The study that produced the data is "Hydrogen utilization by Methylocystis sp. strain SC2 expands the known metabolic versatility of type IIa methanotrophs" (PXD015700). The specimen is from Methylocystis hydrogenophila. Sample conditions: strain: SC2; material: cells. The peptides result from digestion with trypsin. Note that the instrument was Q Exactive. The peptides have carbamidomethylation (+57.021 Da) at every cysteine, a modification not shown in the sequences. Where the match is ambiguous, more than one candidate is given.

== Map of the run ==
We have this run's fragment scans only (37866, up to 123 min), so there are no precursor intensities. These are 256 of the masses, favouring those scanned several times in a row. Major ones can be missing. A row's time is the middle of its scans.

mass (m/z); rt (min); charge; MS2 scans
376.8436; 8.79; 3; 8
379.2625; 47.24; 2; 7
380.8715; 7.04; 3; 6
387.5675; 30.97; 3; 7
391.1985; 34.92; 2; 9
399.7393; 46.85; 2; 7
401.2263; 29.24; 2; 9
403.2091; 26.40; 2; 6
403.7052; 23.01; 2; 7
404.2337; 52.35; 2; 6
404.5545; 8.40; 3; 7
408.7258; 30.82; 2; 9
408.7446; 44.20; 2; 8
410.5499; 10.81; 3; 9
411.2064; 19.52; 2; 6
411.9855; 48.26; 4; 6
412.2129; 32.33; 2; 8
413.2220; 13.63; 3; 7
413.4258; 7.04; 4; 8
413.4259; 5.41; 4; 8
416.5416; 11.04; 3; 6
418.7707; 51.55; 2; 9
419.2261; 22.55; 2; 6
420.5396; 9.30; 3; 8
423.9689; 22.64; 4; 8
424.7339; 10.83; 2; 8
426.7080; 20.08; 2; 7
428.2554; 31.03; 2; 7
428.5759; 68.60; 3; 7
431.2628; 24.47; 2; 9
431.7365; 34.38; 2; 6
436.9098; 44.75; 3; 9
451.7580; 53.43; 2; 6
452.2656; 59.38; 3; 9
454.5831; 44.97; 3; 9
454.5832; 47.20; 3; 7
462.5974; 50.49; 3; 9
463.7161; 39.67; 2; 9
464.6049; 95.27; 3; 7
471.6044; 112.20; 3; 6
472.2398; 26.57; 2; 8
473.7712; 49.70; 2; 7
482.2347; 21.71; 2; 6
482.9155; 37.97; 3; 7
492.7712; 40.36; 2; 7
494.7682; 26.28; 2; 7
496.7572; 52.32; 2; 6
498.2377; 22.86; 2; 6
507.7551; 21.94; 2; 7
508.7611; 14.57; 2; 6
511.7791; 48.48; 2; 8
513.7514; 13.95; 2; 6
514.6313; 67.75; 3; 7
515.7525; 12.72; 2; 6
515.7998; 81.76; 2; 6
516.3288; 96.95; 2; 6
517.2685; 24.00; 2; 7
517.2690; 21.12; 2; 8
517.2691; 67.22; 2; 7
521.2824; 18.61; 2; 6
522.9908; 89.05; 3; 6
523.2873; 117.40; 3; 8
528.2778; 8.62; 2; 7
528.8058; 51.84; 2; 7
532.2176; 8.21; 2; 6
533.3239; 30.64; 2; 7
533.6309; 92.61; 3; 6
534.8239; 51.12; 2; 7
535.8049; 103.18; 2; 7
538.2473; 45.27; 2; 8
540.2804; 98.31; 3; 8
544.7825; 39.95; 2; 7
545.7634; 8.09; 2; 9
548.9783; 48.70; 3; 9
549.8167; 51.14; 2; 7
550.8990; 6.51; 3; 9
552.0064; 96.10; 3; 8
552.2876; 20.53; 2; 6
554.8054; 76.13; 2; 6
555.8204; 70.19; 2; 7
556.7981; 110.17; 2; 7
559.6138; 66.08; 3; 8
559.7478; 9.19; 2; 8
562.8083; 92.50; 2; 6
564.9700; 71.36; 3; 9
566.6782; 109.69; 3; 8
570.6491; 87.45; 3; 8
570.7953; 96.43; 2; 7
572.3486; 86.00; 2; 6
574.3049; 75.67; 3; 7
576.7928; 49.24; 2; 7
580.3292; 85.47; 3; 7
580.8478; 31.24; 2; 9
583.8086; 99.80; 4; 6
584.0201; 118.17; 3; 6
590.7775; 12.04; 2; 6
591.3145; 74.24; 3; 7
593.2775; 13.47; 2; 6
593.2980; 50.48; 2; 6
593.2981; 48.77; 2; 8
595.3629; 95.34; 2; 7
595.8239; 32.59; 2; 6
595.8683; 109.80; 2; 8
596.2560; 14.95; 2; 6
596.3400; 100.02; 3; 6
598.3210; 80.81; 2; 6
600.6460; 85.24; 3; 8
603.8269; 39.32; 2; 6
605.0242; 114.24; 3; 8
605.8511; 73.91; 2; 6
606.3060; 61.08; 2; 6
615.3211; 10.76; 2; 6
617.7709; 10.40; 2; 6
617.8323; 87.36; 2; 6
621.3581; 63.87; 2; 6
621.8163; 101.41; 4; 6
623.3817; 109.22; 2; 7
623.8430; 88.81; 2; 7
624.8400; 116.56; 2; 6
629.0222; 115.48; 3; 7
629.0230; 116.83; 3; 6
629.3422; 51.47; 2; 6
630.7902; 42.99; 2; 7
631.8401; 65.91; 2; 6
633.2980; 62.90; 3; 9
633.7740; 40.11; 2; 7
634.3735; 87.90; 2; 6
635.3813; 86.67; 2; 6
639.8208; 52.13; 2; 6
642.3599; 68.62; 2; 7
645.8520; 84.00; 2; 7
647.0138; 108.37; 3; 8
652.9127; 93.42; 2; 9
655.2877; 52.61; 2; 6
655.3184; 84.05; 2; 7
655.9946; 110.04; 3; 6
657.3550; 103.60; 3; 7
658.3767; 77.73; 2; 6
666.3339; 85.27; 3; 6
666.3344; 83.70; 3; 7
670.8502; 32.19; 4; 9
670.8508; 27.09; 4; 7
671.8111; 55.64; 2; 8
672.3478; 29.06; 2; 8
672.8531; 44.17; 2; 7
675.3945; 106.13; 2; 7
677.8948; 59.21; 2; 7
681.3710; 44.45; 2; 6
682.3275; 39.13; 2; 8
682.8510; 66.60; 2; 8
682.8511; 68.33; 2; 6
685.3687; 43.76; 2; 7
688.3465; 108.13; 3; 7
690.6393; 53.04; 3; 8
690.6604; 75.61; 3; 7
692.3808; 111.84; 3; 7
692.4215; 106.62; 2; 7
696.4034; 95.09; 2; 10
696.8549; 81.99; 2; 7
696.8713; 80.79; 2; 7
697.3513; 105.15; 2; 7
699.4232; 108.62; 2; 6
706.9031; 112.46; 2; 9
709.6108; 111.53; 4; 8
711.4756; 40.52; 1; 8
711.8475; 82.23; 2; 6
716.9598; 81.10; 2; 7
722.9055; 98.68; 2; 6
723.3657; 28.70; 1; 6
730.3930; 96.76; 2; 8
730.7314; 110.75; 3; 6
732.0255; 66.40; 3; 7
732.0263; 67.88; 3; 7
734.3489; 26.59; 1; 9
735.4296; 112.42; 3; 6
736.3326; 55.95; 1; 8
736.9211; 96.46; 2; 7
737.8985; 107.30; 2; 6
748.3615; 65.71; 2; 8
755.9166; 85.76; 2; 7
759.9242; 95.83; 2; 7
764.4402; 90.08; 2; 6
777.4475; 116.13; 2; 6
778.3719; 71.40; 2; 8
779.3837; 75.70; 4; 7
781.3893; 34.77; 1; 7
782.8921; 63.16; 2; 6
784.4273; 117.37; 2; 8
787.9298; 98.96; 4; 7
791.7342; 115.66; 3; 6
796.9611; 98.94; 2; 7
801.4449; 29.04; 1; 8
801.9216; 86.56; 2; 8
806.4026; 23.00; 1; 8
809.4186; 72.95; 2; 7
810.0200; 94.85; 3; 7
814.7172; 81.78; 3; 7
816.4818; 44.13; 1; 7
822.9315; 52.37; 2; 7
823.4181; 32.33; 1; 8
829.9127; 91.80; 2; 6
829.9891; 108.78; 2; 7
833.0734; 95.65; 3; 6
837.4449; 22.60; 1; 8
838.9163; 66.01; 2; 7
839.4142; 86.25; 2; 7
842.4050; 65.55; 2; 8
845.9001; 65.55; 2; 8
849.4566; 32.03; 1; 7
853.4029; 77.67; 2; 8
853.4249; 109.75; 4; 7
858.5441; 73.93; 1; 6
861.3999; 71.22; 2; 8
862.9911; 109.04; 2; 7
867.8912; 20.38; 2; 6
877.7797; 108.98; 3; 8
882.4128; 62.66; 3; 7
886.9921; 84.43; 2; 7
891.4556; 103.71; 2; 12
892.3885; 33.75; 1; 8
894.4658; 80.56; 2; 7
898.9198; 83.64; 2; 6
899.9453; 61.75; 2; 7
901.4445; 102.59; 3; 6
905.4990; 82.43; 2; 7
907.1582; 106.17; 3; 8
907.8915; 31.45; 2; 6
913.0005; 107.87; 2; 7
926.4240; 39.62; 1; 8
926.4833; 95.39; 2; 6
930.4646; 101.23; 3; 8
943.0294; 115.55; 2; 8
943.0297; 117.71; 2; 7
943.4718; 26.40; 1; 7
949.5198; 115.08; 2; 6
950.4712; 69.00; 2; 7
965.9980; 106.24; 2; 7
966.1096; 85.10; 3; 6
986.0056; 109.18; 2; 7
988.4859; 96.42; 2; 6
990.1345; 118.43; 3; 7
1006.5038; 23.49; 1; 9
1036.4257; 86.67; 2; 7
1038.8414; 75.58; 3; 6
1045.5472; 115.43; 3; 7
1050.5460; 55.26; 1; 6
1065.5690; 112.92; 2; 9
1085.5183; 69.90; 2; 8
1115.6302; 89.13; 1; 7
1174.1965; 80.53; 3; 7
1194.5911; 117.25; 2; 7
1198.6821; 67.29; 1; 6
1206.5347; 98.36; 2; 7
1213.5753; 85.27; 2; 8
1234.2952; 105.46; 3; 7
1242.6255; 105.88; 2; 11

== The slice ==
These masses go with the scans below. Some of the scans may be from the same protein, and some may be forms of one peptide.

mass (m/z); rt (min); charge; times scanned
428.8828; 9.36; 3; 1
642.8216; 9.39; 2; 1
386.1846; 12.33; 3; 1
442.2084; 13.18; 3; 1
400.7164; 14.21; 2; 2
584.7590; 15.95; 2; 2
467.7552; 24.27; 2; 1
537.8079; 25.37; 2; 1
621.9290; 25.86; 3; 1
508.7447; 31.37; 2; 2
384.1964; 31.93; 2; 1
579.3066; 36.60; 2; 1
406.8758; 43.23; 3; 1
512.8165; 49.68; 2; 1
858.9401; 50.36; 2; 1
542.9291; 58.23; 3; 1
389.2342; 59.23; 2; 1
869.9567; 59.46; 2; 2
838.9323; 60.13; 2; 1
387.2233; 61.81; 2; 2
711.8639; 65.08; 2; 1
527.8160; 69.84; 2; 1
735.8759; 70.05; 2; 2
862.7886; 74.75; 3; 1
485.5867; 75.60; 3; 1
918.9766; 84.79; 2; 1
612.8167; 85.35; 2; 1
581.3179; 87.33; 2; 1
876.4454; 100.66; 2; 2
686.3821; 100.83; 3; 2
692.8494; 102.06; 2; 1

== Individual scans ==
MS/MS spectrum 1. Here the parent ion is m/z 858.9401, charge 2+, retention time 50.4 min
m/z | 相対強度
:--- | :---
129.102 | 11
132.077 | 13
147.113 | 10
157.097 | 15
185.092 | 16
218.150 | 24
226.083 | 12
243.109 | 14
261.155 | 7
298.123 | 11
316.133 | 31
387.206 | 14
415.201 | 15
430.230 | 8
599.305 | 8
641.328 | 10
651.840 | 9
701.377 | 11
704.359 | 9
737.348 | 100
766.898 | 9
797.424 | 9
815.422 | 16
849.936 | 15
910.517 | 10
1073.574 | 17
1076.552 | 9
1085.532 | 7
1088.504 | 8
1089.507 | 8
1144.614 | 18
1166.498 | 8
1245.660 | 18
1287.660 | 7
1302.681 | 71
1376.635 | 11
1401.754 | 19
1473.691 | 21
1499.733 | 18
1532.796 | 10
What each peak is: y1-H2O 129.102 | y1 147.113 | a2 157.097 | b2 185.092 | y2 218.150 | b3-H2O 298.123 | b3 316.133 | a4 387.206 | b4 415.201 | y4 430.230 | y6 641.328 | y12^2+ 651.840 | y13^2+ 701.377 | y14^2+ 766.898 | y7 797.424 | y15^2+ 815.422 | precursor-H2O^2+ 849.936 | y8 910.517 | y9 1073.574 | b10 1076.552 | y10 1144.614 | y11 1245.660 | b12 1287.660 | y12 1302.681 | y13 1401.754 | b14 1499.733 | y14 1532.796
Possible identities:
- SPMVGTAYLRPNPDAK: very high, 99%
Source protein: Biotin carboxyl carrier protein of acetyl-CoA carboxylase (accB, A0ABX6ENR2, Methylocystis rosea)

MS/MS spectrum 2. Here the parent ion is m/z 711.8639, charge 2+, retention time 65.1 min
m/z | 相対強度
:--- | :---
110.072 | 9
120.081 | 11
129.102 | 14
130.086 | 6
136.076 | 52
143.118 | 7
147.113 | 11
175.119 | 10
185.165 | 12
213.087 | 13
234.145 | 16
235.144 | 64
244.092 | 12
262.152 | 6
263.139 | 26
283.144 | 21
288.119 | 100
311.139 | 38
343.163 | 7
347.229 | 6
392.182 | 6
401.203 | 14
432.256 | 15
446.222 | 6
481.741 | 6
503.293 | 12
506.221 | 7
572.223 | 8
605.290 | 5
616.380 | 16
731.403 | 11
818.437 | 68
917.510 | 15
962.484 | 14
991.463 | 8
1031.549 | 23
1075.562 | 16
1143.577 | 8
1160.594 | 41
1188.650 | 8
What each peak is: immonium Y 136.076 | y1 175.119 | a2 235.144 | int EN 244.092 | y2 262.152 | b2 263.139 | int VEN 343.163 | b3 392.182 | y4 432.256 | y5 503.293 | b4 506.221 | b5 605.290 | y6 616.380 | y7 731.403 | y8 818.437 | y9 917.510 | b9 991.463 | y10 1031.549 | b11-H2O 1143.577 | y11 1160.594
Possible identities:
- YVENVSDLAGLSR: very high, 99%
Source protein: NADH-quinone oxidoreductase subunit N (nuoN, A0ABX6EG67, Methylocystis rosea)

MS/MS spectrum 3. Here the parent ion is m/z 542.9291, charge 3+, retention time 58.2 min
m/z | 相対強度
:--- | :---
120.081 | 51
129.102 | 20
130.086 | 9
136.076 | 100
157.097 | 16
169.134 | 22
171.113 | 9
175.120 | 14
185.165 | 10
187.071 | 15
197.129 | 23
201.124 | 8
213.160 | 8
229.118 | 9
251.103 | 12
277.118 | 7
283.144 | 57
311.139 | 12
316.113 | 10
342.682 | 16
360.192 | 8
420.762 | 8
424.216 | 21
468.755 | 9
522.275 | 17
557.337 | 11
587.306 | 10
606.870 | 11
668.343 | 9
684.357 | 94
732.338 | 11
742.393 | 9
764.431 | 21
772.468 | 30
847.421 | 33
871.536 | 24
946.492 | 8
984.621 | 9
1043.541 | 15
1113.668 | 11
What each peak is: immonium F 120.081 | immonium Y 136.076 | int PV-CO 169.134 | y1 175.120 | int EG 187.071 | int PV 197.129 | int FE 277.118 | a2 283.144 | b2 311.139 | y6^2+ 342.682 | int PVY 360.192 | y7^2+ 424.216 | y9^2+ 522.275 | y5 587.306 | y6 684.357 | y7 847.421 | y8 946.492 | y9 1043.541
Possible identities:
- YFEGSPVYPGHFAR: very high, 99%
Source protein: Alpha/beta hydrolase (F7D13_05845, A0ABX6EFL9, Methylocystis rosea)
Probable second peptide in the scan: VGEEVEIVGIRPTTK (3+, m/z 542.97): b2 157.097 | y7 772.468 | y8 871.536 | y9 984.621 | y10 1113.668

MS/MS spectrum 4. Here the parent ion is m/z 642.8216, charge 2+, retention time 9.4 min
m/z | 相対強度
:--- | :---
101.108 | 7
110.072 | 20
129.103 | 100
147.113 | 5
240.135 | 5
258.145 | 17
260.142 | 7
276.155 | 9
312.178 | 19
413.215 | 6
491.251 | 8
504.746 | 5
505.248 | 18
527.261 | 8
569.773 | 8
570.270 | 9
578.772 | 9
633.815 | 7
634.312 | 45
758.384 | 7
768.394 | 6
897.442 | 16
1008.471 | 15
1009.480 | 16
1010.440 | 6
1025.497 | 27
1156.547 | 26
What each peak is: a1 101.108 | immonium H 110.072 | y1-H2O 129.103 | y1 147.113 | y2-H2O 258.145 | b2 260.142 | y2 276.155 | y3 413.215 | y8-NH3^2+ 504.746 | b8^2+ 505.248 | y4 527.261 | b9^2+ 569.773 | y9-NH3^2+ 570.270 | y9^2+ 578.772 | precursor-H2O^2+ 633.815 | precursor-NH3^2+ 634.312 | b6 758.384 | y6 768.394 | y7 897.442 | y8-NH3 1008.471 | b8 1009.480 | y8 1025.497 | y9 1156.547
Possible identities:
- KMQELQNHEK: very high, 99%
Source protein: DUF4175 domain-containing protein (F7D13_17235, A0ABX6ERY9, Methylocystis rosea)

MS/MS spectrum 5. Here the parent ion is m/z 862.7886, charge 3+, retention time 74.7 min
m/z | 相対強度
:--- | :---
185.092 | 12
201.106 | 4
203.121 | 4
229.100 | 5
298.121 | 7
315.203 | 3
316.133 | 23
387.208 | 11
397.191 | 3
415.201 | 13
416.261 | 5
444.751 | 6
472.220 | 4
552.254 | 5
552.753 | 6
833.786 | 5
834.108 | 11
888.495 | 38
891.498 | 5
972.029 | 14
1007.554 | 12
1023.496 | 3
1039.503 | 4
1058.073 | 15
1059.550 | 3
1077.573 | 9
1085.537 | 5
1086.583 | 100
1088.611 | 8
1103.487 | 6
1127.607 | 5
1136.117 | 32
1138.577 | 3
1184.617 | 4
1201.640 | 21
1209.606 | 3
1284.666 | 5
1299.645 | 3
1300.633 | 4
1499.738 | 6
Against scan 1, this peptide measures about 869.48 Da heavier. The peaks in common include that scan's b2, b3, b4 and b14. Moved by the same mass, divided by the ion's charge: that scan's y12^2+ to 1086.583 (y20^2+ here), y13^2+ to 1136.117 (y21^2+ here), y14^2+ to 1201.640 (y22^2+ here).
What each peak is: b2 185.092 | int PM-CO 201.106 | int PM 229.100 | b3-H2O 298.121 | b3 316.133 | a4 387.208 | b4-H2O 397.191 | b4 415.201 | y4 416.261 | y8^2+ 444.751 | b5 472.220 | y8 888.495 | y17^2+ 972.029 | y18^2+ 1007.554 | y19^2+ 1058.073 | y20-H2O^2+ 1077.573 | y20^2+ 1086.583 | y21-NH3^2+ 1127.607 | y21^2+ 1136.117 | y22^2+ 1201.640 | b14 1499.738
Possible identities:
- SPMVGTAYLRPNPDAKPFVEIGAR: high, 90%
Source protein: Biotin carboxyl carrier protein of acetyl-CoA carboxylase (accB, A0ABX6ENR2, Methylocystis rosea)

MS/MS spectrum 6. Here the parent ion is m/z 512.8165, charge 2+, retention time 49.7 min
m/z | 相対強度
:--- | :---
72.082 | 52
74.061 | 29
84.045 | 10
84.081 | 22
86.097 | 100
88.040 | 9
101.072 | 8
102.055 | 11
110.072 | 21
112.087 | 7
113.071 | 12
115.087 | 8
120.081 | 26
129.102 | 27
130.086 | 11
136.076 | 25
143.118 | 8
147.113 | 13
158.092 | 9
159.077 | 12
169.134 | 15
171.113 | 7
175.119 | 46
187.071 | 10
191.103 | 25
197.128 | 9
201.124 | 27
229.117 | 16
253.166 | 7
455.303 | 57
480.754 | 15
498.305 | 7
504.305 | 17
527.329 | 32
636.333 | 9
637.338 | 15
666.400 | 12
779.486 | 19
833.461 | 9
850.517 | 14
What each peak is: immonium L/I 86.097 | a1 88.040 | immonium R-NH3 112.087 | y1-NH3 158.092 | y1 175.119 | a2 201.124 | b2 229.117 | y8^2+ 455.303 | b4 498.305 | precursor-NH3^2+ 504.305 | y5 527.329 | b6 666.400 | b7 779.486 | b8 850.517
Possible identities:
- DLLRPALAR: high, 90%
Source protein: Molybdopterin molybdenumtransferase (EHO51_08790, A0A3G8M4C0, Methylocystis rosea)

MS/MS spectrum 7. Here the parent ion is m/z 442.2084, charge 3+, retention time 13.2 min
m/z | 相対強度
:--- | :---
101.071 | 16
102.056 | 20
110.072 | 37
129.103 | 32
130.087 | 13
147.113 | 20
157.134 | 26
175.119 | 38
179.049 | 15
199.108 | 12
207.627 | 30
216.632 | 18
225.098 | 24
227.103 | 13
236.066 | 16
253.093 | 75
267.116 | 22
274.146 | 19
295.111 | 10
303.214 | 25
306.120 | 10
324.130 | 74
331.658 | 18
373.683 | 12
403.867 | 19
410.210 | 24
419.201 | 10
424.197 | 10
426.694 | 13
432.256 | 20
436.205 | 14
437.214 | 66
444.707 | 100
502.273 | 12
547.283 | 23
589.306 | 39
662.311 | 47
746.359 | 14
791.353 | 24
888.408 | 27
What each peak is: immonium E 102.056 | immonium H 110.072 | y1 175.119 | int PE-CO 199.108 | y3-H2O^2+ 207.627 | y3^2+ 216.632 | a2 225.098 | int PE 227.103 | b2 253.093 | y4^2+ 274.146 | y2 303.214 | b3-H2O 306.120 | b3 324.130 | y5^2+ 331.658 | y10^3+ 403.867 | b4-H2O 419.201 | y3 432.256 | precursor-H2O^3+ 436.205 | b4 437.214 | y7^2+ 444.707 | y4 547.283 | y5 662.311 | y6 791.353 | y7 888.408
Possible identities:
- DHAIPEDDEKR: very high, 99%
Source protein: Ribosome-recycling factor (frr, A0A3G8M1L0, Methylocystis rosea)

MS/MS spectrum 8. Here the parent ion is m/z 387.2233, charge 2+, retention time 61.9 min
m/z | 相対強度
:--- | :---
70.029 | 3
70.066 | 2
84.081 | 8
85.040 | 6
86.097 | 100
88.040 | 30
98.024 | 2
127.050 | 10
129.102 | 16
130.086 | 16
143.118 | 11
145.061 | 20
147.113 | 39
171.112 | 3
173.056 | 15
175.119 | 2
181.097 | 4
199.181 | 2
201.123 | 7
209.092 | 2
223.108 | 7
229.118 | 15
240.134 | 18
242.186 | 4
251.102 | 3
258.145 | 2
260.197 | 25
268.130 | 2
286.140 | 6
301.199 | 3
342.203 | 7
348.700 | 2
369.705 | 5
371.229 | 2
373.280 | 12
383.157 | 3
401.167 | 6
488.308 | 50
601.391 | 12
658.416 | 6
What each peak is: immonium K-NH3 84.081 | immonium L/I 86.097 | a1 88.040 | y1-H2O 129.102 | y1-NH3 130.086 | int GL-CO 143.118 | a2 145.061 | y1 147.113 | int GL 171.112 | b2 173.056 | int LD-CO 201.123 | int LD 229.118 | y2-H2O 242.186 | a3 258.145 | y2 260.197 | b3-H2O 268.130 | b3 286.140 | y5^2+ 301.199 | int LDI 342.203 | y3 373.280 | b4-H2O 383.157 | b4 401.167 | y4 488.308 | y5 601.391 | y6 658.416
Possible identities:
- DGLDILK: low, 60%
- DGIDILK: very low, 35%
These differ only by I and L, which have the same mass.
Source protein: Ribosome-recycling factor (frr, A0A3G8M1L0, Methylocystis rosea)

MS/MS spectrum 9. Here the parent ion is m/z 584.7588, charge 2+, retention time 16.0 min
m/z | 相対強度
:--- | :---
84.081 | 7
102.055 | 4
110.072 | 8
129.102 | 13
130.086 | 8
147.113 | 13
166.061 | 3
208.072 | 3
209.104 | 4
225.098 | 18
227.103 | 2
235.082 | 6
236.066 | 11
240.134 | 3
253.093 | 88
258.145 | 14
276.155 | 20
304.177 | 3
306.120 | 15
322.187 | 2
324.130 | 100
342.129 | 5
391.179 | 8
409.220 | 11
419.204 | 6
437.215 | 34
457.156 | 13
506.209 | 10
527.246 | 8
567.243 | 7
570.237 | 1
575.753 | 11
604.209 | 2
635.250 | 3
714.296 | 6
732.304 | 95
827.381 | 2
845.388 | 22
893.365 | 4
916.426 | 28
Against scan 7, this peptide measures about 156.10 Da lighter. The peaks in common include that scan's b2, b3 and b4. Shifted by that mass: scan 7's y2 to 147.113 (y1 here), y3 to 276.155 (y2 here), y4 to 391.179 (y3 here), y5 to 506.209 (y4 here), y6 to 635.250 (y5 here).
What each peak is: immonium K-NH3 84.081 | immonium E 102.055 | immonium H 110.072 | y1-H2O 129.102 | y1-NH3 130.086 | y1 147.113 | int HA 209.104 | a2 225.098 | int PE 227.103 | b2-H2O 235.082 | b2 253.093 | y2-H2O 258.145 | y2 276.155 | b3-H2O 306.120 | int HAI 322.187 | b3 324.130 | int PED 342.129 | y3 391.179 | a4 409.220 | b4-H2O 419.204 | b4 437.215 | int PEDD 457.156 | y4 506.209 | y9^2+ 527.246 | precursor-H2O^2+ 575.753 | y5 635.250 | y6-H2O 714.296 | y6 732.304 | y7-H2O 827.381 | y7 845.388 | b8 893.365 | y8 916.426
Possible identities:
- DHAIPEDDEK: very high, 99%
Source protein: Ribosome-recycling factor (frr, A0A3G8M1L0, Methylocystis rosea)

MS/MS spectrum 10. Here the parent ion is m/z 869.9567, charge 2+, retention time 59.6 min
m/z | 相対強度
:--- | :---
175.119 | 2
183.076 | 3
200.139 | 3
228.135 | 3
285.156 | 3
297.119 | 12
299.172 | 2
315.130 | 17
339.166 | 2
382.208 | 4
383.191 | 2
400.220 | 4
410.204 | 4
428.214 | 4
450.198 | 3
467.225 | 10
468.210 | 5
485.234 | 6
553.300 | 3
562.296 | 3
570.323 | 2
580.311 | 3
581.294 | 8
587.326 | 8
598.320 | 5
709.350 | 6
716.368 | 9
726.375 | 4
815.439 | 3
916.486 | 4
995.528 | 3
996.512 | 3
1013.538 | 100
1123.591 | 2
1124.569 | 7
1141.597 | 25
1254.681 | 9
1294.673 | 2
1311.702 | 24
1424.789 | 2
What each peak is: y1 175.119 | b2-H2O 183.076 | int NL-CO 200.139 | int NL 228.135 | int NLG 285.156 | b3-H2O 297.119 | int ANL 299.172 | b3 315.130 | a4 400.220 | b4-H2O 410.204 | b4 428.214 | b5-H2O 467.225 | b5-NH3 468.210 | b5 485.234 | y10-H2O^2+ 562.296 | a6 570.323 | b6-H2O 580.311 | b6-NH3 581.294 | y5 587.326 | b6 598.320 | b7-NH3 709.350 | y6 716.368 | b7 726.375 | y7 815.439 | y8 916.486 | y9-H2O 995.528 | y9-NH3 996.512 | y9 1013.538 | y10-H2O 1123.591 | y10-NH3 1124.569 | y10 1141.597 | y11 1254.681 | y12-NH3 1294.673 | y12 1311.702 | y13 1424.789
Possible identities:
- EANLGLQPTVEGQNLR: very high, 99%
Source protein: Ribosome-recycling factor (frr, A0A3G8M1L0, Methylocystis rosea)

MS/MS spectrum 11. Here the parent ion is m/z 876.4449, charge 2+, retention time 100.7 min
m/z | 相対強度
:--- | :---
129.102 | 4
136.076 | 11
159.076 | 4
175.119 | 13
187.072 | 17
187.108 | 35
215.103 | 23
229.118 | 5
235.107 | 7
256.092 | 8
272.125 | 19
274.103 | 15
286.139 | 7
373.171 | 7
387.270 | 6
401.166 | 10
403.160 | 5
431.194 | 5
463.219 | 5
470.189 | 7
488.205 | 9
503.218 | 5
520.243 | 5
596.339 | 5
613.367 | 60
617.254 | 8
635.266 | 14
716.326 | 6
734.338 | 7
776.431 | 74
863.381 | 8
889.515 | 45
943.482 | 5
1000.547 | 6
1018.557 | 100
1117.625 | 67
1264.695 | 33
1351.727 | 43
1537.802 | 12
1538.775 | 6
What each peak is: nothing assigned
Possible identities: unassigned

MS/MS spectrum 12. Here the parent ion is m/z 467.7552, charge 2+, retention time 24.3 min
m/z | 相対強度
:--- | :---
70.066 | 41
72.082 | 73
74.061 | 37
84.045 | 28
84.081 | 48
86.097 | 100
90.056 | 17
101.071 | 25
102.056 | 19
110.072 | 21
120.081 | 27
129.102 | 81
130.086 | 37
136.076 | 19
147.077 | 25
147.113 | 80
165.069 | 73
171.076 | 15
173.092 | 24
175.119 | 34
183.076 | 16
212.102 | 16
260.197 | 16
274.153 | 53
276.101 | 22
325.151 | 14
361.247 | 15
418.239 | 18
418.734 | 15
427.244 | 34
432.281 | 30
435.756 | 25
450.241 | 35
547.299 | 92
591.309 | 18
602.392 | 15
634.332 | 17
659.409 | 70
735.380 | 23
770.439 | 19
What each peak is: immonium V 72.082 | immonium T 74.061 | immonium Q-NH3 84.045 | immonium K-NH3 84.081 | immonium L/I 86.097 | immonium Q 101.071 | y1-H2O 129.102 | y1-NH3 130.086 | y1 147.113 | b2-CH4SO 212.102 | y2 260.197 | b2 276.101 | y3 361.247 | y4 432.281 | precursor-CH4SO^2+ 435.756 | y6 602.392 | y7 659.409 | y8-NH3 770.439
Possible identities:
- M[Oxidation]QGAVATLK: very high, 99%
Source protein: Ribosome-recycling factor (frr, A0A3G8M1L0, Methylocystis rosea)

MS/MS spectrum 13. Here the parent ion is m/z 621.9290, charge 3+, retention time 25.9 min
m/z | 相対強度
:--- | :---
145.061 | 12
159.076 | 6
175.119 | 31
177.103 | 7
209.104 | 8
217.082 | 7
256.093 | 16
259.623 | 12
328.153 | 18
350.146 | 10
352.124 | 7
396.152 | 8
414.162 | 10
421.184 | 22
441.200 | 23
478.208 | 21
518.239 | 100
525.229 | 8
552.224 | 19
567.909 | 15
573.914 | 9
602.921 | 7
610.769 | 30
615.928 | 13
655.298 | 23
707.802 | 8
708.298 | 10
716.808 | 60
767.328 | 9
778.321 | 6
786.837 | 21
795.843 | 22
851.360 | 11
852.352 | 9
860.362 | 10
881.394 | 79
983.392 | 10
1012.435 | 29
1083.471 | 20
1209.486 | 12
What each peak is: b2 145.061 | int GT 159.076 | y1 175.119 | int HA 209.104 | int SE 217.082 | b3-H2O 256.093 | y4^2+ 259.623 | y5^2+ 328.153 | int PDH 350.146 | b5-H2O 414.162 | y3 421.184 | y7^2+ 441.200 | y4 518.239 | int PDHAM 552.224 | y15^3+ 573.914 | y16^3+ 602.921 | y10^2+ 610.769 | precursor-H2O^3+ 615.928 | y5 655.298 | y12-H2O^2+ 707.802 | y12-NH3^2+ 708.298 | y12^2+ 716.808 | y13^2+ 767.328 | y14-H2O^2+ 786.837 | y14^2+ 795.843 | y15-H2O^2+ 851.360 | b9 852.352 | y15^2+ 860.362 | y7 881.394 | b10 983.392 | y8 1012.435 | y9 1083.471 | b12 1209.486
Possible identities:
- GSEGTPDHAMPEHPMDR: very high, 99%
Source protein: DUF4175 domain-containing protein (F7D13_17235, A0ABX6ERY9, Methylocystis rosea)

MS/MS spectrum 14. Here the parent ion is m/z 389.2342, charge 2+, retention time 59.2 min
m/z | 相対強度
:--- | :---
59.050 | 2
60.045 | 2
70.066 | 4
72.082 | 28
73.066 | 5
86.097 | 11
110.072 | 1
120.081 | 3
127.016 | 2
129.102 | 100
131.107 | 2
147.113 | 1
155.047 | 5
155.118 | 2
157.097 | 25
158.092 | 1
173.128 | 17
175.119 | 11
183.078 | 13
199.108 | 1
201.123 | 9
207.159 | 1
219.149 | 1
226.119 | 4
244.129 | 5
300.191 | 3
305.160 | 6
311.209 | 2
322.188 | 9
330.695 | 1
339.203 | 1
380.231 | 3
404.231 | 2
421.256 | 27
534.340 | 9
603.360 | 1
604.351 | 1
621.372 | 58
What each peak is: immonium S 60.045 | immonium V 72.082 | immonium L/I 86.097 | immonium F 120.081 | a2 129.102 | b2 157.097 | y1-NH3 158.092 | int SL-CO 173.128 | y1 175.119 | int SL 201.123 | b3-H2O 226.119 | b3 244.129 | int VSL 300.191 | y2-NH3 305.160 | y2 322.188 | b4-H2O 339.203 | precursor-H2O^2+ 380.231 | y3-NH3 404.231 | y3 421.256 | y4 534.340 | y5-NH3 604.351 | y5 621.372
Possible identities:
- GVSLVFR: very high, 99%
Source protein: 3-dehydroquinate dehydratase (aroQ, A0A3G8M247, Methylocystis rosea)

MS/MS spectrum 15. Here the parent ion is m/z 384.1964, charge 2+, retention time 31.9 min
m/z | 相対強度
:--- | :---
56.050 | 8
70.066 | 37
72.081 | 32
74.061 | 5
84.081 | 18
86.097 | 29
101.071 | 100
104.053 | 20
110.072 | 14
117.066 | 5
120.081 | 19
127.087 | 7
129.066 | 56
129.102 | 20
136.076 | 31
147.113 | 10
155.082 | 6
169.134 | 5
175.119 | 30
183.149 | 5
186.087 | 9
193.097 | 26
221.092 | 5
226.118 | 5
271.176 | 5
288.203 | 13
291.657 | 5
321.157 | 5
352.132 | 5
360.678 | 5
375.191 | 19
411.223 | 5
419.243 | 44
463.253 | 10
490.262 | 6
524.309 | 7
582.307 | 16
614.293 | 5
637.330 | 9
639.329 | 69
What each peak is: immonium L/I 86.097 | a2 101.071 | immonium M 104.053 | b2 129.066 | immonium Y 136.076 | y1 175.119 | b3 186.087 | int GY-CO 193.097 | int GY 221.092 | y2-NH3 271.176 | y2 288.203 | y4^2+ 291.657 | int GYM 352.132 | precursor-H2O^2+ 375.191 | y3 419.243 | y4 582.307 | y5 639.329
Possible identities:
- GAGYMIR: very high, 98%
Source protein: Response regulator transcription factor (F7D13_03820, A0ABX6EF09, Methylocystis rosea)

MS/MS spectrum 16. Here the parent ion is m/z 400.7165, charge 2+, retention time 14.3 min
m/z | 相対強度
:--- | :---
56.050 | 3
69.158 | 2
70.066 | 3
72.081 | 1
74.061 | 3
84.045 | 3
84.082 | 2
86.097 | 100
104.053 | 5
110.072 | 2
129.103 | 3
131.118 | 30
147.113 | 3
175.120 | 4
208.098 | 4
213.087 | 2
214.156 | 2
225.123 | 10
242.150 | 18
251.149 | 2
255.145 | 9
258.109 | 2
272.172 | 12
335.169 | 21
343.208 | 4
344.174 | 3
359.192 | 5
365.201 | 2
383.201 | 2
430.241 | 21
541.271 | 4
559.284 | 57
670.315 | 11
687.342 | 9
What each peak is: immonium P 70.066 | immonium E-H2O 84.045 | immonium L/I 86.097 | y1 175.120 | a2 214.156 | b2-NH3 225.123 | b2 242.150 | y2-NH3 255.145 | int QE 258.109 | y2 272.172 | y6-H2O^2+ 335.169 | y3 343.208 | y6^2+ 344.174 | y4 430.241 | y5-H2O 541.271 | y5 559.284 | y6-NH3 670.315 | y6 687.342
Possible identities:
- LQESAPR: very high, 99%
Source protein: DUF4175 domain-containing protein (F7D13_17235, A0ABX6ERY9, Methylocystis rosea)

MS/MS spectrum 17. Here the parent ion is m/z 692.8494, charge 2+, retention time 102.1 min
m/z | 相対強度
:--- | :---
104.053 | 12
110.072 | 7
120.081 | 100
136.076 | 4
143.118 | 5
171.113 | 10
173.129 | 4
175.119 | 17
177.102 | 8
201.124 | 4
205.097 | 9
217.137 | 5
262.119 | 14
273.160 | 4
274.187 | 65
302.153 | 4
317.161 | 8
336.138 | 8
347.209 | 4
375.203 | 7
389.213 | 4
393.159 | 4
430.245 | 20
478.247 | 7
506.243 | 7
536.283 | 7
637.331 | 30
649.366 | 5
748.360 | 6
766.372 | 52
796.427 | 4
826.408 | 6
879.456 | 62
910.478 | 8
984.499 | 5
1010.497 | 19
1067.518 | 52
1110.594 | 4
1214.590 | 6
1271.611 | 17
What each peak is: nothing assigned
Possible identities: none found

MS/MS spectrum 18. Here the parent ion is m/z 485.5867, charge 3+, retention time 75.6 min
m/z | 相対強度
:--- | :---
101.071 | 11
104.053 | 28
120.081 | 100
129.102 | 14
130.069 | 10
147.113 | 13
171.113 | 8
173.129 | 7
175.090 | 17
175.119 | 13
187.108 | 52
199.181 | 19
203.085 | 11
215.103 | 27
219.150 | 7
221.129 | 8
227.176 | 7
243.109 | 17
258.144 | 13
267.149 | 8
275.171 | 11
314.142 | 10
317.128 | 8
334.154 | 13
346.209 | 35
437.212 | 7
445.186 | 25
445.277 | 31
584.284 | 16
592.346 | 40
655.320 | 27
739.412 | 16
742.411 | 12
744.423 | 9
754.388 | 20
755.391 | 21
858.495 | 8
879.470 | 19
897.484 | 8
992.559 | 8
What each peak is: immonium Q 101.071 | immonium M 104.053 | immonium F 120.081 | y1-H2O 129.102 | y1 147.113 | int IG 171.113 | a2 175.090 | b2 203.085 | int NQ 243.109 | y2-NH3 258.144 | y2 275.171 | b3 317.128 | y3 346.209 | b4 445.186 | y4 445.277 | y5 592.346 | y6 739.412 | y8-H2O 879.470 | y8 897.484 | y9-H2O 992.559
Possible identities:
- MANQIGTFFVAQK: very high, 99%
Source protein: Formate dehydrogenase subunit delta (F7D13_05505, A0ABX6EFH9, Methylocystis rosea)

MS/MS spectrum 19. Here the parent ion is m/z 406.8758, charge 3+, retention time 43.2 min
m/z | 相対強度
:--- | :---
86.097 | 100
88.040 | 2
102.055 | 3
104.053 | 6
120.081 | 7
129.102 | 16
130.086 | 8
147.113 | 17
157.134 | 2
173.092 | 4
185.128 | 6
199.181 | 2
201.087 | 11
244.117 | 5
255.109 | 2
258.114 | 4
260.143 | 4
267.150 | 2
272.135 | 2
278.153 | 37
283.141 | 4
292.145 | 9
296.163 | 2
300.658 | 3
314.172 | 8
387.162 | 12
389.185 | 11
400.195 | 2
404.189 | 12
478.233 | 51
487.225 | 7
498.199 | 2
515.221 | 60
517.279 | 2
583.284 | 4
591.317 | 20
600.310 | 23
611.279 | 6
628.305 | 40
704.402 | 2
What each peak is: immonium L/I 86.097 | a1 88.040 | immonium E 102.055 | immonium M 104.053 | y1-H2O 129.102 | y1-NH3 130.086 | y1 147.113 | int IA-CO 157.134 | int AE-CO 173.092 | int IA 185.128 | int AE 201.087 | b2-NH3 255.109 | b4^2+ 258.114 | y2-H2O 260.143 | b2 272.135 | y2 278.153 | y5^2+ 296.163 | int IAE 314.172 | b3 387.162 | y3-H2O 389.185 | int RDQ 400.195 | y4 478.233 | a4 487.225 | b4-NH3 498.199 | b4 515.221 | y5 591.317 | a5 600.310 | b5-NH3 611.279 | b5 628.305 | y6 704.402
Possible identities:
- DRDQLIAEMK: very high, 99%
Source protein: DUF4175 domain-containing protein (F7D13_17235, A0ABX6ERY9, Methylocystis rosea)

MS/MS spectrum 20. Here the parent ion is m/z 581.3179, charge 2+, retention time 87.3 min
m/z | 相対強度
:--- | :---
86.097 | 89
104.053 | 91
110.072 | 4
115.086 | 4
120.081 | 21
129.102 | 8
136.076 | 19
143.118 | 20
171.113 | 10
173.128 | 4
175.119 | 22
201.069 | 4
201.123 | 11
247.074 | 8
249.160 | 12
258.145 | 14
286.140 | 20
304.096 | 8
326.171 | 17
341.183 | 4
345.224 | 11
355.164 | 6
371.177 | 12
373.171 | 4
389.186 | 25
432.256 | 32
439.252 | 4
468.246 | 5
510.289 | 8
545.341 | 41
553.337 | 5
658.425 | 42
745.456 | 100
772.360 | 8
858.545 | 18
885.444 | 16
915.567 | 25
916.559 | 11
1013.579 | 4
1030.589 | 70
What each peak is: immonium L/I 86.097 | immonium M 104.053 | int GL-CO 143.118 | int GL 171.113 | int LS-CO 173.128 | y1 175.119 | int LS 201.123 | b2 247.074 | int GLS 258.145 | int DGL 286.140 | b3 304.096 | y3 345.224 | int DGLS 373.171 | y4 432.256 | y5 545.341 | y6 658.425 | y7 745.456 | y8 858.545 | y9 915.567 | y10 1030.589
Possible identities:
- MDGLSLISGLR: very high, 99%
Source protein: Response regulator transcription factor (F7D13_03820, A0ABX6EF09, Methylocystis rosea)

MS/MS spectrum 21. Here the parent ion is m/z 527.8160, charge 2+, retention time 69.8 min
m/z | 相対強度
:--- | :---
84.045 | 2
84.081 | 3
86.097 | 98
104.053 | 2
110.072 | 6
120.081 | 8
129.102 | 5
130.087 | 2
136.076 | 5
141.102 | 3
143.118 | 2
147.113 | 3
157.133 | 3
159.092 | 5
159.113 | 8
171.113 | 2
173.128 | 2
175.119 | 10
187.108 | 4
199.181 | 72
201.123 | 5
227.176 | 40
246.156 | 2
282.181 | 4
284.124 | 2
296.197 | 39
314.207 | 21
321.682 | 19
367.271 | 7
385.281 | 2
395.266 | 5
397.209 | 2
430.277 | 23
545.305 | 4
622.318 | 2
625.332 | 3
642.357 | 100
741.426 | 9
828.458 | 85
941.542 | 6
What each peak is: immonium L/I 86.097 | int SV-CO 159.113 | int LS-CO 173.128 | y1 175.119 | int SV 187.108 | a2 199.181 | int LS 201.123 | b2 227.176 | y2 246.156 | int PDA 284.124 | b3-H2O 296.197 | b3 314.207 | y6^2+ 321.682 | b4-H2O 395.266 | int PDAL 397.209 | y4 430.277 | y5 545.305 | y6-NH3 625.332 | y6 642.357 | y7 741.426 | y8 828.458 | y9 941.542
Possible identities:
- LLSVPDALAR: very high, 99%
Source protein: Molybdopterin molybdenumtransferase (EHO51_08790, A0A3G8M4C0, Methylocystis rosea)

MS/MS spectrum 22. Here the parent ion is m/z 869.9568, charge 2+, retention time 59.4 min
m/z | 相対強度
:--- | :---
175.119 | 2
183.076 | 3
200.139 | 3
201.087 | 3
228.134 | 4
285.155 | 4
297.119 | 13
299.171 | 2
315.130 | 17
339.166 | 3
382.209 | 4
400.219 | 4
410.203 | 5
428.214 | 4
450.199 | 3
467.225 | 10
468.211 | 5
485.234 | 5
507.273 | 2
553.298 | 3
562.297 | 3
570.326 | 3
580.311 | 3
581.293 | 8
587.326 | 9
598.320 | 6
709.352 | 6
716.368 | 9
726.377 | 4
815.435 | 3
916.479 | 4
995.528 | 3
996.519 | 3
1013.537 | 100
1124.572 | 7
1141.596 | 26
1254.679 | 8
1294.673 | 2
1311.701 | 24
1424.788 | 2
Same precursor as scan 10 and at about the same time. Shared peaks include that scan's y6, y7, y8, y9, y10, y11, y12 and y13.
What each peak is: y1 175.119 | b2-H2O 183.076 | int NL-CO 200.139 | b2 201.087 | int NL 228.134 | int NLG 285.155 | b3-H2O 297.119 | int ANL 299.171 | b3 315.130 | a4 400.219 | b4-H2O 410.203 | b4 428.214 | b5-H2O 467.225 | b5-NH3 468.211 | b5 485.234 | y9^2+ 507.273 | y10-H2O^2+ 562.297 | a6 570.326 | b6-H2O 580.311 | b6-NH3 581.293 | y5 587.326 | b6 598.320 | b7-NH3 709.352 | y6 716.368 | b7 726.377 | y7 815.435 | y8 916.479 | y9-H2O 995.528 | y9-NH3 996.519 | y9 1013.537 | y10-NH3 1124.572 | y10 1141.596 | y11 1254.679 | y12-NH3 1294.673 | y12 1311.701 | y13 1424.788
Possible identities:
- EANLGLQPTVEGQNLR: very high, 99%
Source protein: Ribosome-recycling factor (frr, A0A3G8M1L0, Methylocystis rosea)

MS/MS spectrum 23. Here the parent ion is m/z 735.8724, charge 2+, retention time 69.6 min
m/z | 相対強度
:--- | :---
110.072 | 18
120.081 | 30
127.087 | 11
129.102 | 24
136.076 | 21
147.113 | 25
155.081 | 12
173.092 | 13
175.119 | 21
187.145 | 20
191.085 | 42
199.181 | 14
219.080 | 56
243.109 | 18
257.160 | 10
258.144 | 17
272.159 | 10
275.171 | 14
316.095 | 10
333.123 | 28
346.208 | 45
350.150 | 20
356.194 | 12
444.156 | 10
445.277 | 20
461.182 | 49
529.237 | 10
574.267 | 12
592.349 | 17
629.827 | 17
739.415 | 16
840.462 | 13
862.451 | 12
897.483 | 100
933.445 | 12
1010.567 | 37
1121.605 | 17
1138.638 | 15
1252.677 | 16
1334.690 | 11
Against scan 18, the neutral mass is about 15.99 Da heavier. Recurring here: that scan's y1, y2, y3, y4, y5, y6 and y8. Shifted by that mass: that scan's b2 to 219.080, b3 to 333.123, b4 to 461.182.
What each peak is: immonium F 120.081 | y1-H2O 129.102 | y1 147.113 | b2-CH4SO 155.081 | a2 191.085 | b2 219.080 | int NQ 243.109 | y2-H2O 257.160 | y2-NH3 258.144 | int IGT 272.159 | y2 275.171 | b3-NH3 316.095 | b3 333.123 | y3 346.208 | int NQI 356.194 | b4-NH3 444.156 | y4 445.277 | b4 461.182 | b5 574.267 | y5 592.349 | y6 739.415 | y7 840.462 | y8 897.483 | y9 1010.567 | y10-NH3 1121.605 | y11 1252.677
Possible identities:
- M[Oxidation]ANQIGTFFVAQK: very high, 99%
Source protein: Formate dehydrogenase subunit delta (F7D13_05505, A0ABX6EFH9, Methylocystis rosea)

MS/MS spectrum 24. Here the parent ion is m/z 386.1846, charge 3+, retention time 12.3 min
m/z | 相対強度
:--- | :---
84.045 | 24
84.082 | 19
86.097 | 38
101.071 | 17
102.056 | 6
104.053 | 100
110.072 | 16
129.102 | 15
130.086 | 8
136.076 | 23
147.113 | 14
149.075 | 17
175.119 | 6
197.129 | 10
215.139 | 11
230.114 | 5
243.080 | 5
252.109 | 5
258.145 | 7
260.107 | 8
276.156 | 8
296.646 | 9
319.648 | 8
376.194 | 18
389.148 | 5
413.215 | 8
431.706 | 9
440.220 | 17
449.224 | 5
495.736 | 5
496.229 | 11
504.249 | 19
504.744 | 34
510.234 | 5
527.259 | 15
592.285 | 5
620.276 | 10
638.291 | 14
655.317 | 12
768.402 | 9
Compared with scan 4, the neutral mass is about 128.10 Da lighter. Shared peaks include that scan's y1, y2, y3, y4 and y6.
What each peak is: immonium E-H2O 84.045 | immonium K-NH3 84.082 | immonium L/I 86.097 | immonium Q 101.071 | immonium E 102.056 | immonium M 104.053 | immonium H 110.072 | y1-H2O 129.102 | y1-NH3 130.086 | y1 147.113 | b2-NH3 243.080 | int NH 252.109 | y2-H2O 258.145 | b2 260.107 | y2 276.156 | y5-NH3^2+ 319.648 | y6-NH3^2+ 376.194 | b3 389.148 | y3 413.215 | y7-H2O^2+ 440.220 | y7^2+ 449.224 | y8-H2O^2+ 504.249 | y8-NH3^2+ 504.744 | y4-NH3 510.234 | y4 527.259 | y5-NH3 638.291 | y5 655.317 | y6 768.402
Possible identities:
- MQELQNHEK: very high, 99%
Source protein: DUF4175 domain-containing protein (F7D13_17235, A0ABX6ERY9, Methylocystis rosea)

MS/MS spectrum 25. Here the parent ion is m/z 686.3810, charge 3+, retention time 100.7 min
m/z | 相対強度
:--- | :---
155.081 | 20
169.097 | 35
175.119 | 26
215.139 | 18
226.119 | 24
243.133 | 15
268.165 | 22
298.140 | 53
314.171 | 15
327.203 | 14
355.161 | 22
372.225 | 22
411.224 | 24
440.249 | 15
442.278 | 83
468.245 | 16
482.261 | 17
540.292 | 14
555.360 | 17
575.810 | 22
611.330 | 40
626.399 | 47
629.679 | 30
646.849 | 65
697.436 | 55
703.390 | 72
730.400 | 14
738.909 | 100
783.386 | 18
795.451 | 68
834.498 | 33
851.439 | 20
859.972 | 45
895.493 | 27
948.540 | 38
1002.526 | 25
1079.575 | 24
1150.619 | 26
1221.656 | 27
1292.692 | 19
What each peak is: int GP 155.081 | int PA 169.097 | y1 175.119 | int EL-CO 215.139 | int GPA 226.119 | int EL 243.133 | b3 268.165 | int PAE 298.140 | int AEL 314.171 | int ALAA 327.203 | int GPAE 355.161 | int PAEL 411.224 | a5 440.249 | y4 442.278 | b5 468.245 | int PAELA 482.261 | y10^2+ 540.292 | y5 555.360 | y11^2+ 575.810 | y12^2+ 611.330 | y6 626.399 | y19^3+ 629.679 | y13^2+ 646.849 | y7 697.436 | y14^2+ 703.390 | y15-NH3^2+ 730.400 | y15^2+ 738.909 | y16^2+ 795.451 | y8 834.498 | y17^2+ 859.972 | y18^2+ 895.493 | y9 948.540 | y10 1079.575 | y11 1150.619 | y12 1221.656 | y13 1292.692
Possible identities:
- LGPAELALAAAMNHAAIPVAR: very high, 99%
Source protein: a variant or close relative of Molybdopterin molybdenumtransferase (EHO51_08790, A0A3G8M4C0, Methylocystis rosea)

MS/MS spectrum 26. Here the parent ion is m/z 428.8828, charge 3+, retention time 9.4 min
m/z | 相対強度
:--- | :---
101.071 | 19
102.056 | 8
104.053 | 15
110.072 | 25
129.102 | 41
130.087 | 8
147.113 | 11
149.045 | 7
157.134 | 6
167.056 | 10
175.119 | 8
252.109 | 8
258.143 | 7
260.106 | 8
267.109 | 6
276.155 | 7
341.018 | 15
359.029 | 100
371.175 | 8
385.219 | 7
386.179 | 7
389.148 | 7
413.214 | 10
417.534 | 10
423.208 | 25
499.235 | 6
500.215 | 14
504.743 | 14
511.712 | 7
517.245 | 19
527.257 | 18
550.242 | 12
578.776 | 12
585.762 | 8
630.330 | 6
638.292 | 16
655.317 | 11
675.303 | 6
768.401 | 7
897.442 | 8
Same neutral mass as scan 4, at another charge and at about the same time. The peaks in common include scan 4's y1, y2, y3, y4, y6, y7 and y9^2+.
What each peak is: immonium Q 101.071 | immonium E 102.056 | immonium M 104.053 | immonium H 110.072 | y1-H2O 129.102 | y1-NH3 130.087 | y1 147.113 | int NH 252.109 | y2-H2O 258.143 | int MQ 260.106 | int HE 267.109 | y2 276.155 | b3-NH3 371.175 | int MQE 389.148 | y3 413.214 | precursor-NH3^3+ 423.208 | b4-H2O 499.235 | b4-NH3 500.215 | y8-NH3^2+ 504.743 | b4 517.245 | y4 527.257 | y9^2+ 578.776 | b5 630.330 | y5-NH3 638.292 | y5 655.317 | y6 768.401 | y7 897.442
Possible identities:
- KMQELQNHEK: very high, 99%
Source protein: DUF4175 domain-containing protein (F7D13_17235, A0ABX6ERY9, Methylocystis rosea)

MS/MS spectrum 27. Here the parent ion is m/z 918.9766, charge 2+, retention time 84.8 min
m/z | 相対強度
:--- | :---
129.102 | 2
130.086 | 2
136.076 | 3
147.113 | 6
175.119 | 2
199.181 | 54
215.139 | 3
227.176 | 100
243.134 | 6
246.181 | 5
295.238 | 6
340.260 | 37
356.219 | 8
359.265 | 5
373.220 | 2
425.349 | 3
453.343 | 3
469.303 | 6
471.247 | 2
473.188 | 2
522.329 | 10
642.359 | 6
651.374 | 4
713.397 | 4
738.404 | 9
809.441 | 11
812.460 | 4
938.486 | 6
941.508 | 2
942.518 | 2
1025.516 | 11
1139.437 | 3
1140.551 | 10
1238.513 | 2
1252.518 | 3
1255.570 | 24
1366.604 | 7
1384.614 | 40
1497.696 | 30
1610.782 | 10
What each peak is: y1-H2O 129.102 | y1-NH3 130.086 | immonium Y 136.076 | y1 147.113 | a2 199.181 | int IE-CO 215.139 | b2 227.176 | int IE 243.134 | y2 246.181 | b3 340.260 | int IIE 356.219 | y3 359.265 | a4 425.349 | b4 453.343 | int LIIE 469.303 | int IIED 471.247 | int IEDD 473.188 | y4 522.329 | y5 651.374 | y6 738.404 | y7 809.441 | y8 938.486 | y9 1025.516 | y10 1140.551 | y11 1255.570 | y12-H2O 1366.604 | y12 1384.614 | y13 1497.696 | y14 1610.782
Possible identities:
- ILIIEDDSEASEYLVK: very high, 99%
Source protein: Response regulator transcription factor (F7D13_03820, A0ABX6EF09, Methylocystis rosea)

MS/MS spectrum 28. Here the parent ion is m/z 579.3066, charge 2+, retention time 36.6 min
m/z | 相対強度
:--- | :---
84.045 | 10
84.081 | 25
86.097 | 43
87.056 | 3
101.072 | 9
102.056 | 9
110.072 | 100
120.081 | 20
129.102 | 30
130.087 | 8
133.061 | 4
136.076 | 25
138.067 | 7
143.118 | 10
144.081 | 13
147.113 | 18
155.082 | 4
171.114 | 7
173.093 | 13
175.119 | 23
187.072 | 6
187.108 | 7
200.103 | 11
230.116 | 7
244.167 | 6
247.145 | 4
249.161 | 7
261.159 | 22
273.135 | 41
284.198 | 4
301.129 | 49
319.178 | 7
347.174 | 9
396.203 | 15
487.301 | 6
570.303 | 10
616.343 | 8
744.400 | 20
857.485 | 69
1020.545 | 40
What each peak is: immonium E-H2O 84.045 | immonium L/I 86.097 | immonium Q 101.072 | immonium E 102.056 | immonium H 110.072 | immonium Y 136.076 | y1 175.119 | int AQ 200.103 | a2 273.135 | b2 301.129 | b3-H2O 396.203 | y4 487.301 | precursor-H2O^2+ 570.303 | y5 616.343 | y6 744.400 | y7 857.485 | y8 1020.545
Possible identities:
- HYLQELAQR: very high, 99%
Source protein: DNA primase (dnaG, A0A3G8M0K9, Methylocystis rosea)

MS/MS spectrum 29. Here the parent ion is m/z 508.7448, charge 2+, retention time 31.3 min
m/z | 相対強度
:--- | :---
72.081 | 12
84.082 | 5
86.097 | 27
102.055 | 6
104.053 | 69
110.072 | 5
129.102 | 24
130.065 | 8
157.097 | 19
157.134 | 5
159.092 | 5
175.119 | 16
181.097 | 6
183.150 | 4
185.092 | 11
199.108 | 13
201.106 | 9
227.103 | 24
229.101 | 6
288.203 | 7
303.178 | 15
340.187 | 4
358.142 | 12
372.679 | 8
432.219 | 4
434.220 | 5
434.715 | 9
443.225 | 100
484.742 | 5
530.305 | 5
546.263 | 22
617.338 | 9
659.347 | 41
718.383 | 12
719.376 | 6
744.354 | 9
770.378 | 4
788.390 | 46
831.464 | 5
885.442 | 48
What each peak is: immonium L/I 86.097 | immonium E 102.055 | immonium M 104.053 | y1 175.119 | int PE-CO 199.108 | a2 201.106 | int PE 227.103 | b2 229.101 | y2 303.178 | int PEL 340.187 | b3 358.142 | y3 432.219 | y7-H2O^2+ 434.220 | y7-NH3^2+ 434.715 | y7^2+ 443.225 | y4 546.263 | y5 659.347 | y6-H2O 770.378 | y6 788.390 | y7 885.442
Possible identities:
- MPELNEQR: very high, 99%
Source protein: Ribosome-recycling factor (frr, A0A3G8M1L0, Methylocystis rosea)

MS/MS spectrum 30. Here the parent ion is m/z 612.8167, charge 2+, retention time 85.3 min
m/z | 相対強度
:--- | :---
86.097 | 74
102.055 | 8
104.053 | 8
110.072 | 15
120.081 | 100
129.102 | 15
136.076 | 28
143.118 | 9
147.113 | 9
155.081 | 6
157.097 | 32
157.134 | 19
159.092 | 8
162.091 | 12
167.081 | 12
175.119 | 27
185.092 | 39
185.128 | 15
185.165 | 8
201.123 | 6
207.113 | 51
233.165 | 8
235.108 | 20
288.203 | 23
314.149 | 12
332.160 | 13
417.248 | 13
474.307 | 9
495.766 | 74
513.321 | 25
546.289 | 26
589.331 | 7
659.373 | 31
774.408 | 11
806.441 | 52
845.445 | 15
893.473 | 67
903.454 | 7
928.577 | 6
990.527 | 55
What each peak is: nothing assigned
Possible identities: unidentified

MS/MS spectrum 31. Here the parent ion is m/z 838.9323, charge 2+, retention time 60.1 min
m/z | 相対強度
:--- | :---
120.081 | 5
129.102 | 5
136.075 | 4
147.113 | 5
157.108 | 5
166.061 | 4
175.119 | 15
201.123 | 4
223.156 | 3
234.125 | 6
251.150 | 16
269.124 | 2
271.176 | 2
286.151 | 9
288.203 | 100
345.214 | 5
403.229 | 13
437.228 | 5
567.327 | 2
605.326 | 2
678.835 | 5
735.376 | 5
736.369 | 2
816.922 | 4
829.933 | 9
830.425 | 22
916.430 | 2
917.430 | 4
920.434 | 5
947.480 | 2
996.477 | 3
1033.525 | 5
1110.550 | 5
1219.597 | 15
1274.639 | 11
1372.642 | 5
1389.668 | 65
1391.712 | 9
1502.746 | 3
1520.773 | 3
What each peak is: immonium Y 136.075 | y1-H2O 157.108 | y1 175.119 | int SL 201.123 | b2-NH3 269.124 | y2-NH3 271.176 | b2 286.151 | y2 288.203 | y3 403.229 | b5 567.327 | precursor-H2O^2+ 829.933 | precursor-NH3^2+ 830.425 | y9 947.480 | y10 1110.550 | b12 1274.639 | b13-NH3 1372.642 | b13 1389.668 | y13 1391.712 | b14 1502.746 | y14 1520.773
Possible identities:
- REPAIYGTASLDDIR: very high, 99%
Source protein: 3-dehydroquinate dehydratase (aroQ, A0A3G8M247, Methylocystis rosea)

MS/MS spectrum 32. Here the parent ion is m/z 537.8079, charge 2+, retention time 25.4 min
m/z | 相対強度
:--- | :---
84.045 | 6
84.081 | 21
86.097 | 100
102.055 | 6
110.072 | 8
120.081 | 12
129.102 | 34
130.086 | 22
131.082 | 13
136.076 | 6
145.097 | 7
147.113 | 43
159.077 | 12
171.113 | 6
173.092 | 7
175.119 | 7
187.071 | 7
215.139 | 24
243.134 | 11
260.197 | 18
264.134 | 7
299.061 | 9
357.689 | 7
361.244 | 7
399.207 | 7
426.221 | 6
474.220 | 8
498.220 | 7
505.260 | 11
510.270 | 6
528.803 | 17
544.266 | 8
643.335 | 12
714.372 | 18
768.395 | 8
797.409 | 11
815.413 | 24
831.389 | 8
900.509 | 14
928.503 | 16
Against scan 12, this peptide measures about 140.11 Da heavier. Recurring here: scan 12's y1, y2 and y3.
What each peak is: immonium Q-NH3 84.045 | immonium K-NH3 84.081 | immonium L/I 86.097 | y1-H2O 129.102 | y1-NH3 130.086 | int AT-CO 145.097 | y1 147.113 | int AV 171.113 | int AT 173.092 | int TL 215.139 | y2 260.197 | b7^2+ 357.689 | y3 361.244 | b8-H2O^2+ 399.207 | precursor-H2O^2+ 528.803 | b5 544.266 | b6 643.335 | b7 714.372 | b8-H2O 797.409 | b8 815.413 | a9 900.509 | b9 928.503
Possible identities:
- RMQGAVATLK: high, 90%
Source protein: Ribosome-recycling factor (frr, A0A3G8M1L0, Methylocystis rosea)

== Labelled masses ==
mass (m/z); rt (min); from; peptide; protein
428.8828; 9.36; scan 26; KMQELQNHEK; DUF4175 domain-containing protein (A0ABX6ERY9)
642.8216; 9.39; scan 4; KMQELQNHEK; DUF4175 domain-containing protein (A0ABX6ERY9)
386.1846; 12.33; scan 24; MQELQNHEK; DUF4175 domain-containing protein (A0ABX6ERY9)
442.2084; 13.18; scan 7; DHAIPEDDEKR; frr
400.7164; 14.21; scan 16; LQESAPR; DUF4175 domain-containing protein (A0ABX6ERY9)
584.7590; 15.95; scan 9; DHAIPEDDEK; frr
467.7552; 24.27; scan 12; M[Oxidation]QGAVATLK; frr
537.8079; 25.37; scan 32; RMQGAVATLK; frr
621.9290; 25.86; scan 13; GSEGTPDHAMPEHPMDR; DUF4175 domain-containing protein (A0ABX6ERY9)
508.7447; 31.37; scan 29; MPELNEQR; frr
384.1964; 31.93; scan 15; GAGYMIR; Response regulator transcription factor (A0ABX6EF09)
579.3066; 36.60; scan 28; HYLQELAQR; dnaG
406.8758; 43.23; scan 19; DRDQLIAEMK; DUF4175 domain-containing protein (A0ABX6ERY9)
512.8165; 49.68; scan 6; DLLRPALAR; Molybdopterin molybdenumtransferase (A0A3G8M4C0)
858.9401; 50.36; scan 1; SPMVGTAYLRPNPDAK; accB
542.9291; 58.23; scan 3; YFEGSPVYPGHFAR; Alpha/beta hydrolase (A0ABX6EFL9)
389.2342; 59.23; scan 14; GVSLVFR; aroQ
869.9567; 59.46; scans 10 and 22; EANLGLQPTVEGQNLR; frr
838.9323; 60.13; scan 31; REPAIYGTASLDDIR; aroQ
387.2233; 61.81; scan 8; DGLDILK (I or L uncertain); frr
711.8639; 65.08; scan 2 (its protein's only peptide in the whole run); YVENVSDLAGLSR; nuoN (rests on one peptide)
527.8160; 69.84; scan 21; LLSVPDALAR; Molybdopterin molybdenumtransferase (A0A3G8M4C0)
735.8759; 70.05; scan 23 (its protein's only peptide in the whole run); M[Oxidation]ANQIGTFFVAQK; Formate dehydrogenase subunit delta (A0ABX6EFH9) (rests on one peptide)
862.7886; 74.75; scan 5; SPMVGTAYLRPNPDAKPFVEIGAR; accB
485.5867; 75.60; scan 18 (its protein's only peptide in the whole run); MANQIGTFFVAQK; Formate dehydrogenase subunit delta (A0ABX6EFH9) (rests on one peptide)
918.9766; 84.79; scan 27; ILIIEDDSEASEYLVK; Response regulator transcription factor (A0ABX6EF09)
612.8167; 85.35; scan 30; not assigned; -
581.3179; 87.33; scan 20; MDGLSLISGLR; Response regulator transcription factor (A0ABX6EF09)
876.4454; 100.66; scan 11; not assigned; -
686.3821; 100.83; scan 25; LGPAELALAAAMNHAAIPVAR; a variant or close relative of Molybdopterin molybdenumtransferase (A0A3G8M4C0)
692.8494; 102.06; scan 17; not assigned; -

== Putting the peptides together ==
- Scans 1 and 5: 2 peptides of Biotin carboxyl carrier protein of acetyl-CoA carboxylase (accB, A0ABX6ENR2, Methylocystis rosea). These scans cover residues 78-101 of its 149 residues.
- Scans 4, 13, 16, 19, 24 and 26: 5 peptides of DUF4175 domain-containing protein (F7D13_17235, A0ABX6ERY9, Methylocystis rosea). These scans cover residues 47-56, 63-72 and 88-111 of its 111 residues.
- Scans 6, 21 and 25: 3 peptides of Molybdopterin molybdenumtransferase (EHO51_08790, A0A3G8M4C0, Methylocystis rosea) or of its close relatives.
- Scans 7, 8, 9, 10, 12, 22, 29 and 32: 7 peptides of Ribosome-recycling factor (frr, A0A3G8M1L0, Methylocystis rosea). These scans cover residues 13-22, 85-100, 103-110, 135-141 and 146-156 of its 186 residues.
- Scans 14 and 31: 2 peptides of 3-dehydroquinate dehydratase (aroQ, A0A3G8M247, Methylocystis rosea). These scans cover residues 18-32 and 43-49 of its 147 residues.
- Scans 15, 20 and 27: 3 peptides of Response regulator transcription factor (F7D13_03820, A0ABX6EF09, Methylocystis rosea). These scans cover residues 3-18, 57-67 and 217-223 of its 227 residues.